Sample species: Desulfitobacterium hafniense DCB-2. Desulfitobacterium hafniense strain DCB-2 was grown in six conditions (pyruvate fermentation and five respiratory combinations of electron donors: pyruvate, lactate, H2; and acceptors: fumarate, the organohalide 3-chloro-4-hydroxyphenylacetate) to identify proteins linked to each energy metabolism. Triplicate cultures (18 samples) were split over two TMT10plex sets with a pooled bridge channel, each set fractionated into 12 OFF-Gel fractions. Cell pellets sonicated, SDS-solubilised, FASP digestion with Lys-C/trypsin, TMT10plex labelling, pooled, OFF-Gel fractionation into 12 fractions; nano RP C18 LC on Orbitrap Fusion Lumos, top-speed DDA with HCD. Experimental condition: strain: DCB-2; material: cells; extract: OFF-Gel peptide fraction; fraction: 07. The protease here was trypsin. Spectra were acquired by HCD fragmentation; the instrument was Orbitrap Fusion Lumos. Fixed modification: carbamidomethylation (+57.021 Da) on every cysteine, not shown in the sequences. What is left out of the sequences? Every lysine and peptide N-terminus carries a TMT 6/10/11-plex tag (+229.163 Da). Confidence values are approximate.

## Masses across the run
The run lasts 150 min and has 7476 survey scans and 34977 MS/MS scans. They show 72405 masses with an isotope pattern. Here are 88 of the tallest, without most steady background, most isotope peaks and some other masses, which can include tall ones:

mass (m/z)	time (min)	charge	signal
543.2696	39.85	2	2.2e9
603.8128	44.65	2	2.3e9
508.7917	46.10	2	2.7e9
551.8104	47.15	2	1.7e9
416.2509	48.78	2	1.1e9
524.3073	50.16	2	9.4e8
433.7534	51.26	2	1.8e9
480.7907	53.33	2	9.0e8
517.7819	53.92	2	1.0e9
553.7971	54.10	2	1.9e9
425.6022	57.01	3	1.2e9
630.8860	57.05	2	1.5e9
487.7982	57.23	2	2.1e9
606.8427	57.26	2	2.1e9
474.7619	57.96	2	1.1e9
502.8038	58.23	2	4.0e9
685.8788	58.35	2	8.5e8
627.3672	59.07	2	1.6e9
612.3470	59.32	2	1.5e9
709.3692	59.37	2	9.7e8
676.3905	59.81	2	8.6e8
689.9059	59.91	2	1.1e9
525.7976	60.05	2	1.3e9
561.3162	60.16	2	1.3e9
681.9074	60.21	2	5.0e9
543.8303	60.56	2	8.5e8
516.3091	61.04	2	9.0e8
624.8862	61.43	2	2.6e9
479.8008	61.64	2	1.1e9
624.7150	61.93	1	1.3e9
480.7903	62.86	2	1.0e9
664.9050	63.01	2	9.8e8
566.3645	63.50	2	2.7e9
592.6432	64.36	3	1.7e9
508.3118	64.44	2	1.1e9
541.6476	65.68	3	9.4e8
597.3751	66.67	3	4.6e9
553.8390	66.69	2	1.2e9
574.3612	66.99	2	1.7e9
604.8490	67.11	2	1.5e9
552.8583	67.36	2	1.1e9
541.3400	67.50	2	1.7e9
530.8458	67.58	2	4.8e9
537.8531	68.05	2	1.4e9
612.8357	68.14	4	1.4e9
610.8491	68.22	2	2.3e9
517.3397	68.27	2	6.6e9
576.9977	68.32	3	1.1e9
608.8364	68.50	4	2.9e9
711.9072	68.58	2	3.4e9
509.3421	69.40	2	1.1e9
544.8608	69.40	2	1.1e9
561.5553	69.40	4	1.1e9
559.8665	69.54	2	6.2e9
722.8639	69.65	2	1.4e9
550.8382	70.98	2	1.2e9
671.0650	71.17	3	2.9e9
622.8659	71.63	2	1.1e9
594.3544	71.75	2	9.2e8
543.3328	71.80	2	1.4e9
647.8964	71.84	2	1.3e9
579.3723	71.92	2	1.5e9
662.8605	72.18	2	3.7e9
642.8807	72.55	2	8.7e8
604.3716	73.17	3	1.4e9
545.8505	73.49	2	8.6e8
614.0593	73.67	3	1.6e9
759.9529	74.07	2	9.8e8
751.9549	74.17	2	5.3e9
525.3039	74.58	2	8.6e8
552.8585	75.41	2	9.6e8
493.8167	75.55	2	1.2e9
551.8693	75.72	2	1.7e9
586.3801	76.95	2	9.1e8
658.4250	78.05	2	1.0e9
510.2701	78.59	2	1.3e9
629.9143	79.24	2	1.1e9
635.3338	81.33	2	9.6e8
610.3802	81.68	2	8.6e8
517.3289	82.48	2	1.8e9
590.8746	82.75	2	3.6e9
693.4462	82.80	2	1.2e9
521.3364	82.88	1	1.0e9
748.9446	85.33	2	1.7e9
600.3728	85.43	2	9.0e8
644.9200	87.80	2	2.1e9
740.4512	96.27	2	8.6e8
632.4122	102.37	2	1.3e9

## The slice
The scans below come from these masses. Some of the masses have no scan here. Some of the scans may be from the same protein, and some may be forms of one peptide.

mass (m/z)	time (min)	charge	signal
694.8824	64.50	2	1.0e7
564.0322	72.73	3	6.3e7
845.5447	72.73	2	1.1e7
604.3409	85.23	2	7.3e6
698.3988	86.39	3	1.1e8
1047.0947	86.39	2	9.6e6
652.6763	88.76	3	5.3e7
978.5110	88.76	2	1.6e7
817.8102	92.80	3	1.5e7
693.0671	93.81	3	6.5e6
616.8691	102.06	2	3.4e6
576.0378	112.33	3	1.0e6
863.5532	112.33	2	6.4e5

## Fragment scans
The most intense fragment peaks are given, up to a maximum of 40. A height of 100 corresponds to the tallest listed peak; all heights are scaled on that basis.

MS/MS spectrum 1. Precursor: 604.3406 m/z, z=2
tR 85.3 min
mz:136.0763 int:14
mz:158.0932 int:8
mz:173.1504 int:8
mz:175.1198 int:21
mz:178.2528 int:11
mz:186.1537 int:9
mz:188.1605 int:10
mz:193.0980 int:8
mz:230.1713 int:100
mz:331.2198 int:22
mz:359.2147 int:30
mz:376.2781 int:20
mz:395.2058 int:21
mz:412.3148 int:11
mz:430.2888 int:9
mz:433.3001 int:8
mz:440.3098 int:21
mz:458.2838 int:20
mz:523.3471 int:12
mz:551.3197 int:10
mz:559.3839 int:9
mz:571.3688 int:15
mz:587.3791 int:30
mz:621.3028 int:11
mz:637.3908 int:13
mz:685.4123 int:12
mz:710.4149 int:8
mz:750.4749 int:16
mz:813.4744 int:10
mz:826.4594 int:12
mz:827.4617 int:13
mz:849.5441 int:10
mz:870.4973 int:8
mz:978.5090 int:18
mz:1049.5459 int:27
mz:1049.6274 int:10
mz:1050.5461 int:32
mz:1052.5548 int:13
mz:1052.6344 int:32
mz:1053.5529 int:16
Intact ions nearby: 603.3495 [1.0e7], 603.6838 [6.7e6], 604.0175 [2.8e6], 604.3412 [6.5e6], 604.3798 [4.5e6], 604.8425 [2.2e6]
Best hit: PLFPEGYR
Chance of being right: 0.98
Alternative assignments: none found
Annotated peaks:
m/z 230.1713: whole tag
m/z 587.3791: b3
m/z 440.3098: b2
m/z 395.2058: y3
m/z 175.1198: y1
m/z 136.0763: immonium Y
m/z 621.3028: y5
m/z 412.3148: a2
m/z 813.4744: b5
m/z 559.3839: a3
m/z 158.0932: y1-NH3
m/z 870.4973: b6

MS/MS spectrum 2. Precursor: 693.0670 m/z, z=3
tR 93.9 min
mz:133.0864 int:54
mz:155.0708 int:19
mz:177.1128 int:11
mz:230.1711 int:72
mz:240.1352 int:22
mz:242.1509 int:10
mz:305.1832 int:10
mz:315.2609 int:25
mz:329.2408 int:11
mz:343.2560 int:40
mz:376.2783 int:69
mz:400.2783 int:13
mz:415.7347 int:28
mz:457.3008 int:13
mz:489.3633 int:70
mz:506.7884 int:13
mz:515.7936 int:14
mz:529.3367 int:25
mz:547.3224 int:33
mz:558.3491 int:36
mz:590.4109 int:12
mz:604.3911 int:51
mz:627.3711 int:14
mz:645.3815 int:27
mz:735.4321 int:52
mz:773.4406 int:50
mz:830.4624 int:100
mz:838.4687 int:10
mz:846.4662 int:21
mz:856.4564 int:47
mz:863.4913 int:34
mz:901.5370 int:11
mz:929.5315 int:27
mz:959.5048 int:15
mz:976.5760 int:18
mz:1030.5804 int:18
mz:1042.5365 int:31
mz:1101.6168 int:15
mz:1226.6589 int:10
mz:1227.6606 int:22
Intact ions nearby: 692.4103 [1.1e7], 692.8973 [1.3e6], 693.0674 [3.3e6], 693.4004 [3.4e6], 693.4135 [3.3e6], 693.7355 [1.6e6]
Best hit: VAGTSQGVTALQMDIK
Chance of being right: 0.99
Alternative assignments: none found
Annotated peaks:
m/z 830.4624: b7
m/z 230.1711: whole tag
m/z 489.3633: y2
m/z 376.2783: y1
m/z 735.4321: y4
m/z 604.3911: y3
m/z 773.4406: b6
m/z 558.3491: b4
m/z 863.4913: y5
m/z 645.3815: b5
m/z 929.5315: b8
m/z 846.4662: y5-NH3
m/z 976.5760: y6
m/z 1030.5804: b9
m/z 1101.6168: b10
m/z 515.7936: y7-NH3++
m/z 627.3711: b5-H2O
m/z 457.3008: b3
m/z 400.2783: b2
m/z 901.5370: a8
m/z 329.2408: b1
m/z 242.1509: int LQ

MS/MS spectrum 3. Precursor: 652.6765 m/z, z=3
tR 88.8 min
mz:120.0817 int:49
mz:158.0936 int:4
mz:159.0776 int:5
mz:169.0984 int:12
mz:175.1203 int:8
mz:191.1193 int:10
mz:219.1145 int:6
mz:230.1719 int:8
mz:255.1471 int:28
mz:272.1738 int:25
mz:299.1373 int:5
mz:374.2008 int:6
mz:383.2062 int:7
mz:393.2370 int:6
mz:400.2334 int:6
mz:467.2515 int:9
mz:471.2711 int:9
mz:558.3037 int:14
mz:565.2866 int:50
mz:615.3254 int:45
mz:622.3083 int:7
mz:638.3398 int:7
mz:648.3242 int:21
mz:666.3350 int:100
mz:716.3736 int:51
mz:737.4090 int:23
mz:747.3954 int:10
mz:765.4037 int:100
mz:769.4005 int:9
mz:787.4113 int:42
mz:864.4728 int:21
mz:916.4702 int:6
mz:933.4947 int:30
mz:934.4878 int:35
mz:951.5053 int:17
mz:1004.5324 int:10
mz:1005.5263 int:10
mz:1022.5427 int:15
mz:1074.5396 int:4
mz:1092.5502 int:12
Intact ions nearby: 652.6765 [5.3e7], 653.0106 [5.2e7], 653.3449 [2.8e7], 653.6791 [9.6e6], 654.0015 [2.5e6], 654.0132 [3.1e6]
Best hit: YGDTVVSAFATGSAQPR
Chance of being right: 0.99
Alternative assignments: none found
Annotated peaks:
m/z 765.4037: b5
m/z 666.3350: b4
m/z 716.3736: y7
m/z 565.2866: b3
m/z 120.0817: immonium F
m/z 615.3254: y6
m/z 787.4113: y8
m/z 934.4878: y9
m/z 933.4947: b7-H2O
m/z 255.1471: y2-NH3
m/z 272.1738: y2
m/z 737.4090: a5
m/z 864.4728: b6
m/z 648.3242: b4-H2O
m/z 951.5053: b7
m/z 1022.5427: b8
m/z 558.3037: y5
m/z 1092.5502: y11
m/z 1005.5263: y10
m/z 191.1193: int AF-CO
m/z 747.3954: b5-H2O
m/z 1004.5324: b8-H2O
m/z 769.4005: y8-H2O
m/z 471.2711: y4
m/z 175.1203: y1
m/z 230.1719: whole tag
m/z 383.2062: y3-NH3
m/z 638.3398: a4
m/z 400.2334: y3
m/z 219.1145: int AF
m/z 916.4702: y9-H2O
m/z 393.2370: b1
m/z 159.0776: int SA
m/z 1074.5396: y11-H2O
m/z 158.0936: y1-NH3

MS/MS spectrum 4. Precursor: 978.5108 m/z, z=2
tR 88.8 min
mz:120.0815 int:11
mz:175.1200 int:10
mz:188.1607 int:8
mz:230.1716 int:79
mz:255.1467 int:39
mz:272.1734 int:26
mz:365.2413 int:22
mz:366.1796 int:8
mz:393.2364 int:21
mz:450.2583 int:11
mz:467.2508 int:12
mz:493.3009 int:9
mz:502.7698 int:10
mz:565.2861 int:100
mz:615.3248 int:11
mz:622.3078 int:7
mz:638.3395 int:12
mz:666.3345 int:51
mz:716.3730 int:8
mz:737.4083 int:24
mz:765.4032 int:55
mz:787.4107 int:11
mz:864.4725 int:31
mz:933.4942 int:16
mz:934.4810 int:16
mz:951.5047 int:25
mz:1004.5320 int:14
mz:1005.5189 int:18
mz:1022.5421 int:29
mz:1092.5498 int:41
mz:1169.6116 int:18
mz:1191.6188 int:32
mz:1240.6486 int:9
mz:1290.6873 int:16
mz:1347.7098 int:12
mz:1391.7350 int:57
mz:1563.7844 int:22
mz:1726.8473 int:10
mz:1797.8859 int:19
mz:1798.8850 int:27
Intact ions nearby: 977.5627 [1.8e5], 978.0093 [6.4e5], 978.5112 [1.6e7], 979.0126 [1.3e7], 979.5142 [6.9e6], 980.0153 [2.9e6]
Same neutral mass as scan 3, in a different charge state and at about the same time. Shared peaks include that scan's y1, y2, y6, y7, y8, y9, y10 and y11.
Best hit: YGDTVVSAFATGSAQPR
Chance of being right: 0.99
Alternative assignments: none found
Annotated peaks:
m/z 565.2861: b3
m/z 230.1716: whole tag
m/z 1391.7350: y14
m/z 765.4032: b5
m/z 666.3345: b4
m/z 1092.5498: y11
m/z 255.1467: y2-NH3
m/z 1191.6188: y12
m/z 864.4725: b6
m/z 1022.5421: b8
m/z 272.1734: y2
m/z 951.5047: b7
m/z 737.4083: a5
m/z 365.2413: a1
m/z 1563.7844: y16
m/z 393.2364: b1
m/z 1005.5189: y10
m/z 1169.6116: b9
m/z 934.4810: y9
m/z 933.4942: b7-H2O
m/z 1290.6873: y13
m/z 1004.5320: b8-H2O
m/z 638.3395: a4
m/z 787.4107: y8
m/z 615.3248: y6
m/z 120.0815: immonium F
m/z 450.2583: b2
m/z 175.1200: y1
m/z 1240.6486: b10
m/z 716.3730: y7

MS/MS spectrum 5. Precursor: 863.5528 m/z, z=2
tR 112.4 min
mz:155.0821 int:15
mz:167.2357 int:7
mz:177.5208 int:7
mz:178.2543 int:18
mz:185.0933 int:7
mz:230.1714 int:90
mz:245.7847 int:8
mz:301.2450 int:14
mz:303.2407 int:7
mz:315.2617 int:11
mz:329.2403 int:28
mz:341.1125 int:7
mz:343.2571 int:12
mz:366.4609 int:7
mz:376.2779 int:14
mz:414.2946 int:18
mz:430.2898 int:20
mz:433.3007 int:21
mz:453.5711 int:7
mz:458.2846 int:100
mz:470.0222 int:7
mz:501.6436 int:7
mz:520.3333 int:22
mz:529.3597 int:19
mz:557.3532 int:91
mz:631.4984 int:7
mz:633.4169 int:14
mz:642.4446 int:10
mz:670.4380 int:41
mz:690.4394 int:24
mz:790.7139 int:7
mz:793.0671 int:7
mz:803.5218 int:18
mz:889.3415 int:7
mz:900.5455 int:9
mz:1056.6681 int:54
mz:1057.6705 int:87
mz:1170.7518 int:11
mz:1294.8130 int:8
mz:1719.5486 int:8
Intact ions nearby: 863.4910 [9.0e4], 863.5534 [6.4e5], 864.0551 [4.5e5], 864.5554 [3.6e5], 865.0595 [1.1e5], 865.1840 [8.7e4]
Best hit: VEVIPGVLGLSGK
Chance of being right: 0.99
Alternative assignments: none found
Annotated peaks:
m/z 458.2846: b2
m/z 557.3532: b3
m/z 230.1714: whole tag
m/z 1056.6681: y9
m/z 670.4380: b4
m/z 329.2403: b1
m/z 690.4394: y5
m/z 520.3333: y3
m/z 433.3007: y2
m/z 430.2898: a2
m/z 529.3597: a3
m/z 803.5218: y6
m/z 155.0821: int PG
m/z 633.4169: y4
m/z 376.2779: y1
m/z 301.2450: a1
m/z 642.4446: a4

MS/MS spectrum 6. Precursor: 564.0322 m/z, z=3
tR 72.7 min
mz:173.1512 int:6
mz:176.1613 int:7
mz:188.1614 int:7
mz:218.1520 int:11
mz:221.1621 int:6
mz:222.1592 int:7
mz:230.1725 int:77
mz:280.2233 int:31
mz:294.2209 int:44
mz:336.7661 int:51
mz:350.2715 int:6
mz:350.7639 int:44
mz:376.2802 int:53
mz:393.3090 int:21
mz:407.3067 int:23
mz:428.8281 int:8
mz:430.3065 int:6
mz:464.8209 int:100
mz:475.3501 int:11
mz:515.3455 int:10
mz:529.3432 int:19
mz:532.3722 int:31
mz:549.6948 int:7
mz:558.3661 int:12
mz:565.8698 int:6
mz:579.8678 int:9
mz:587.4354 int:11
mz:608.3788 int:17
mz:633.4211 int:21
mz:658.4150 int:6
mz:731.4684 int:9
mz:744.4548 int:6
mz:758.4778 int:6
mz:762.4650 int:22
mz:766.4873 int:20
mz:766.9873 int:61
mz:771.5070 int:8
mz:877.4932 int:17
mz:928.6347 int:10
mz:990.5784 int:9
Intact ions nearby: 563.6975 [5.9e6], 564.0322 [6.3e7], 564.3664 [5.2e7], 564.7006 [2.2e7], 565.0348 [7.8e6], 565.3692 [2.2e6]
Best hit: KIIDETGVK
Chance of being right: 0.99
Alternative assignments: none found
Annotated peaks:
m/z 464.8209: b4++
m/z 230.1725: whole tag
m/z 376.2802: y1
m/z 294.2209: b1++
m/z 350.7639: b2++
m/z 532.3722: y3
m/z 407.3067: b3++
m/z 762.4650: y5
m/z 633.4211: y4
m/z 529.3432: b5++
m/z 608.3788: b7++
m/z 877.4932: y6
m/z 587.4354: b1
m/z 475.3501: y2
m/z 928.6347: b4
m/z 515.3455: y3-NH3
m/z 579.8678: b6++
m/z 990.5784: y7
m/z 744.4548: y5-H2O

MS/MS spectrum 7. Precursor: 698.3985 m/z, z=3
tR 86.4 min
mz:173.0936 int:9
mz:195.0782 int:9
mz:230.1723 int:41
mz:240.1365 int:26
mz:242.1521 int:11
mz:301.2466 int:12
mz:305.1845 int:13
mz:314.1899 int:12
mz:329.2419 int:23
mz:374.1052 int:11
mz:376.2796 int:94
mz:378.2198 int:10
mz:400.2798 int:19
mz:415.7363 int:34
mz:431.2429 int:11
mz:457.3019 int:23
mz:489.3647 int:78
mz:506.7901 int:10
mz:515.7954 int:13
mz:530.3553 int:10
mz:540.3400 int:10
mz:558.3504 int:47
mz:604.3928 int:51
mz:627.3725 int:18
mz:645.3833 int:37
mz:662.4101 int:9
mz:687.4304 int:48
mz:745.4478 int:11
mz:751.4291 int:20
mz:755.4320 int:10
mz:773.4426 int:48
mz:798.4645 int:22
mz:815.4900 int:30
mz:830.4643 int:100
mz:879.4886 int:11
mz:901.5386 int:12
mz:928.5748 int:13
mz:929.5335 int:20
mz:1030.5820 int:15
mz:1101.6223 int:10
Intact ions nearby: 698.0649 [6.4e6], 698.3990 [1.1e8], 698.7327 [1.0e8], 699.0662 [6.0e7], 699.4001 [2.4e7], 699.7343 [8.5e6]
Against scan 2, the neutral mass is about 15.99 Da heavier. The peaks in common include scan 2's b6, b7, b8, b9, b10, y1, y2 and y3. Shifted by that mass: scan 2's y4 to 751.4291, y5 to 879.4886.
Best hit: VAGTSQGVTALQM[Oxidation]DIK
Chance of being right: 0.99
Alternative assignments: none found
Annotated peaks:
m/z 830.4643: b7
m/z 376.2796: y1
m/z 489.3647: y2
m/z 604.3928: y3
m/z 773.4426: b6
m/z 687.4304: y4-CH4SO
m/z 558.3504: b4
m/z 230.1723: whole tag
m/z 645.3833: b5
m/z 815.4900: y5-CH4SO
m/z 329.2419: b1
m/z 457.3019: b3
m/z 929.5335: b8
m/z 751.4291: y4
m/z 400.2798: b2
m/z 627.3725: b5-H2O
m/z 1030.5820: b9
m/z 928.5748: y6-CH4SO
m/z 901.5386: a8
m/z 301.2466: a1
m/z 431.2429: y5-H2O++
m/z 745.4478: a6
m/z 879.4886: y5
m/z 242.1521: int LQ
m/z 540.3400: b4-H2O
m/z 755.4320: b6-H2O
m/z 530.3553: a4
m/z 1101.6223: b10
m/z 173.0936: int TA

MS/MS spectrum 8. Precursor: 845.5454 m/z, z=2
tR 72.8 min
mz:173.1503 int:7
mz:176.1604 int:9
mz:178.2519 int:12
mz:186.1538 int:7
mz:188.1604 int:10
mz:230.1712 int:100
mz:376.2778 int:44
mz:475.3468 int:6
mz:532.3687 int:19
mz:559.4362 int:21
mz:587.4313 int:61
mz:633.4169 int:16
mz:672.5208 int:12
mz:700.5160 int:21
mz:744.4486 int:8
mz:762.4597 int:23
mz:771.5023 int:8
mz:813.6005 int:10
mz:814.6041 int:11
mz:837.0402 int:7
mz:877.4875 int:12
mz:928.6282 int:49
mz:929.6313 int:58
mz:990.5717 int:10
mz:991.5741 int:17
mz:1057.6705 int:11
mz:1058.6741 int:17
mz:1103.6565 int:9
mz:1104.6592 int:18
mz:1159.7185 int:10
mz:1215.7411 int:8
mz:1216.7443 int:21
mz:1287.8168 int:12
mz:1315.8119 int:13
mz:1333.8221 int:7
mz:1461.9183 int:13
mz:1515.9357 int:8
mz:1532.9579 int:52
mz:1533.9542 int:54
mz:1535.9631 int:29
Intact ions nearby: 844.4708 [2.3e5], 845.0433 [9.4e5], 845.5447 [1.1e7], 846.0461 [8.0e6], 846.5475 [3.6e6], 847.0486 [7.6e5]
Same neutral mass as scan 6, in a different charge state and at about the same time. Recurring here: scan 6's b4, y1, y2, y3, y4, y5, y6 and y7.
Best hit: KIIDETGVK
Chance of being right: 0.99
Alternative assignments: none found
Annotated peaks:
m/z 230.1712: whole tag
m/z 587.4313: b1
m/z 928.6282: b4
m/z 376.2778: y1
m/z 762.4597: y5
m/z 700.5160: b2
m/z 559.4362: a1
m/z 532.3687: y3
m/z 633.4169: y4
m/z 672.5208: a2
m/z 877.4875: y6
m/z 1057.6705: b5
m/z 814.6041: b3 isotope
m/z 813.6005: b3
m/z 990.5717: y7
m/z 1103.6565: y8
m/z 744.4486: y5-H2O
m/z 1215.7411: b7
m/z 475.3468: y2

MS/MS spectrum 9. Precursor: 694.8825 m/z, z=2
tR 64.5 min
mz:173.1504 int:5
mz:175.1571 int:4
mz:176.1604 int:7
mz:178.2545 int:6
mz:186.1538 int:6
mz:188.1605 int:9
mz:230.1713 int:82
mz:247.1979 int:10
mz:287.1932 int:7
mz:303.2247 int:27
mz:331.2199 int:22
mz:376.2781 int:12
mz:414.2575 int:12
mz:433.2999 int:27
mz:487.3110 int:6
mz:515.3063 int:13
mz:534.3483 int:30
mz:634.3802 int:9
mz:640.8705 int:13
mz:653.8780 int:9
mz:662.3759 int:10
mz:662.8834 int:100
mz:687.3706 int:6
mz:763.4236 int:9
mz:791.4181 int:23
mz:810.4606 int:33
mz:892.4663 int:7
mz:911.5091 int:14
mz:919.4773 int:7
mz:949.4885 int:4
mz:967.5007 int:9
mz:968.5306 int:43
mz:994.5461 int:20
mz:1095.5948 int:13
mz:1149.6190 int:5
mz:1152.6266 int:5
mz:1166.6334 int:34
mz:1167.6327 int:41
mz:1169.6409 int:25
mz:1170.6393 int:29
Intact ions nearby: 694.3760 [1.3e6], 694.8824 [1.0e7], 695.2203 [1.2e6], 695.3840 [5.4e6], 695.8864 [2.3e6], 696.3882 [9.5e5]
Best hit: TM[Oxidation]TFQ[Deamidated]TGK
Chance of being right: 0.98
Alternative assignments: none found
Annotated peaks:
m/z 662.8834: p-CH4SO++
m/z 230.1713: whole tag
m/z 810.4606: y5
m/z 534.3483: y3
m/z 433.2999: y2
m/z 303.2247: a1
m/z 791.4181: b5-CH4SO
m/z 331.2199: b1
m/z 994.5461: y7-CH4SO
m/z 911.5091: y6
m/z 515.3063: b3-CH4SO
m/z 376.2781: y1
m/z 414.2575: b2-CH4SO
m/z 662.3759: b4-CH4SO
m/z 892.4663: b6-CH4SO
m/z 949.4885: b7-CH4SO

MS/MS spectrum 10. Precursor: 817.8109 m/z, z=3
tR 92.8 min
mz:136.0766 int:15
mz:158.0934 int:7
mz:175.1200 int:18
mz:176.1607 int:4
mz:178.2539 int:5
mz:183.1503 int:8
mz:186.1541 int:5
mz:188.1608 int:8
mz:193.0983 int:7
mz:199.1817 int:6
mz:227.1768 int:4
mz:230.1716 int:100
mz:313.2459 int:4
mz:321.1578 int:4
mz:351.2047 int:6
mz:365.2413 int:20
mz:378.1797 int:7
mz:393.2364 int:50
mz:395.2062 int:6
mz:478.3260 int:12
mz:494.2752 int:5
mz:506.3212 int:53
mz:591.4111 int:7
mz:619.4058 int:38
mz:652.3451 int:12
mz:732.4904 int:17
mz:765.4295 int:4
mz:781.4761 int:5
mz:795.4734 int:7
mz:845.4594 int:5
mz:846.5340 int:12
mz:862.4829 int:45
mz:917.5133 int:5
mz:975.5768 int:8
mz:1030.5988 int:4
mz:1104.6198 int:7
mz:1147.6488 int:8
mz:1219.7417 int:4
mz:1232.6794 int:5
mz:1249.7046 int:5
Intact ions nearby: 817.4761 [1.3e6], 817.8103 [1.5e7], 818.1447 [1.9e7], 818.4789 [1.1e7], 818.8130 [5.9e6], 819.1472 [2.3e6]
Best hit: YLILNEEQKPIGTVGYR
Chance of being right: 0.99
Alternative assignments: none found
Annotated peaks:
m/z 230.1716: whole tag
m/z 506.3212: b2
m/z 393.2364: b1
m/z 862.4829: y8
m/z 619.4058: b3
m/z 365.2413: a1
m/z 175.1200: y1
m/z 732.4904: b4
m/z 136.0766: immonium Y
m/z 652.3451: y6
m/z 478.3260: a2
m/z 846.5340: b5
m/z 975.5768: b6
m/z 1104.6198: b7
m/z 378.1797: y3-NH3
m/z 158.0934: y1-NH3
m/z 795.4734: b9++
m/z 591.4111: a3
m/z 199.1817: int LI-CO
m/z 395.2062: y3
m/z 1232.6794: b8
m/z 845.4594: y8-NH3
m/z 494.2752: y4
m/z 321.1578: y2-NH3
m/z 1219.7417: y9
m/z 765.4295: y7
m/z 227.1768: int LI

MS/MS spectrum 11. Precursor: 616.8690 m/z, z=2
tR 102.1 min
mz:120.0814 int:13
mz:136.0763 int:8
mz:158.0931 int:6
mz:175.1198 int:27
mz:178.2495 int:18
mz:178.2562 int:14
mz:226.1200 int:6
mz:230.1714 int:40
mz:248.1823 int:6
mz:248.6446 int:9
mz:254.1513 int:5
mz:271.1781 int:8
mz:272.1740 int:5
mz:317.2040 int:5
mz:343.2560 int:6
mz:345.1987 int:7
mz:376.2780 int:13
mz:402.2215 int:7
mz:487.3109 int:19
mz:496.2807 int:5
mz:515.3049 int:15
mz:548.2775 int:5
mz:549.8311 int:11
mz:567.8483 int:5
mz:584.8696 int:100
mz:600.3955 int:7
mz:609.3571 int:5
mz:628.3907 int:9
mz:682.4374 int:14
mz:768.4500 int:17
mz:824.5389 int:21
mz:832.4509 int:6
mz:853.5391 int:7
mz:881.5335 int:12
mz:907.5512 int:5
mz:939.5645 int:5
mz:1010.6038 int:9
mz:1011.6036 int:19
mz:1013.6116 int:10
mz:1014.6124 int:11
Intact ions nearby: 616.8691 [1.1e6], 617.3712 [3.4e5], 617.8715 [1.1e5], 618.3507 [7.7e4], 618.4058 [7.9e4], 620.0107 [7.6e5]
Best hit: DGILM[Oxidation]GLLR
Chance of being right: 0.90
Alternative assignments: none found
Annotated peaks:
m/z 584.8696: p-CH4SO++
m/z 230.1714: whole tag
m/z 175.1198: y1
m/z 824.5389: y8-CH4SO
m/z 487.3109: a3
m/z 768.4500: b6-CH4SO
m/z 515.3049: b3
m/z 881.5335: b7-CH4SO
m/z 628.3907: b4
m/z 271.1781: y2-NH3
m/z 600.3955: a4
m/z 402.2215: b2
m/z 345.1987: b1
m/z 832.4509: b6
m/z 158.0931: y1-NH3
m/z 317.2040: a1

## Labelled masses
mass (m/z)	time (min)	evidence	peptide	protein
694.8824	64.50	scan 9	TM[Oxidation]TFQ[Deamidated]TGK	pnp
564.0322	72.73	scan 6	KIIDETGVK	pnp
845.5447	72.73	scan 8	KIIDETGVK	pnp
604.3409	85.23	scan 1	PLFPEGYR	pnp
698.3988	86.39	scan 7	VAGTSQGVTALQM[Oxidation]DIK	pnp
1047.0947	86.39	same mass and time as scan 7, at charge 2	VAGTSQGVTALQM[Oxidation]DIK	pnp
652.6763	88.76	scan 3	YGDTVVSAFATGSAQPR	pnp
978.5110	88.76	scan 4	YGDTVVSAFATGSAQPR	pnp
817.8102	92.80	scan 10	YLILNEEQKPIGTVGYR	GCN5-related N-acetyltransferase (B8FXB2)
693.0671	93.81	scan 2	VAGTSQGVTALQMDIK	pnp
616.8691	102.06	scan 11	DGILM[Oxidation]GLLR	GCN5-related N-acetyltransferase (B8FXB2)
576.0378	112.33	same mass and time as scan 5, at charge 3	VEVIPGVLGLSGK	pnp
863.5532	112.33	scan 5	VEVIPGVLGLSGK	pnp

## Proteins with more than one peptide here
- Scans 1, 2, 3, 4, 5, 6, 7, 8 and 9: 6 peptides of Polyribonucleotide nucleotidyltransferase (pnp, B8FR00). These scans cover residues 16-23, 36-52, 102-109, 500-515, 583-591 and 644-656 of its 723 residues.
- Scans 10 and 11: 2 peptides of GCN5-related N-acetyltransferase (Dhaf_2807, B8FXB2). These scans cover residues 62-78 and 162-170 of its 185 residues.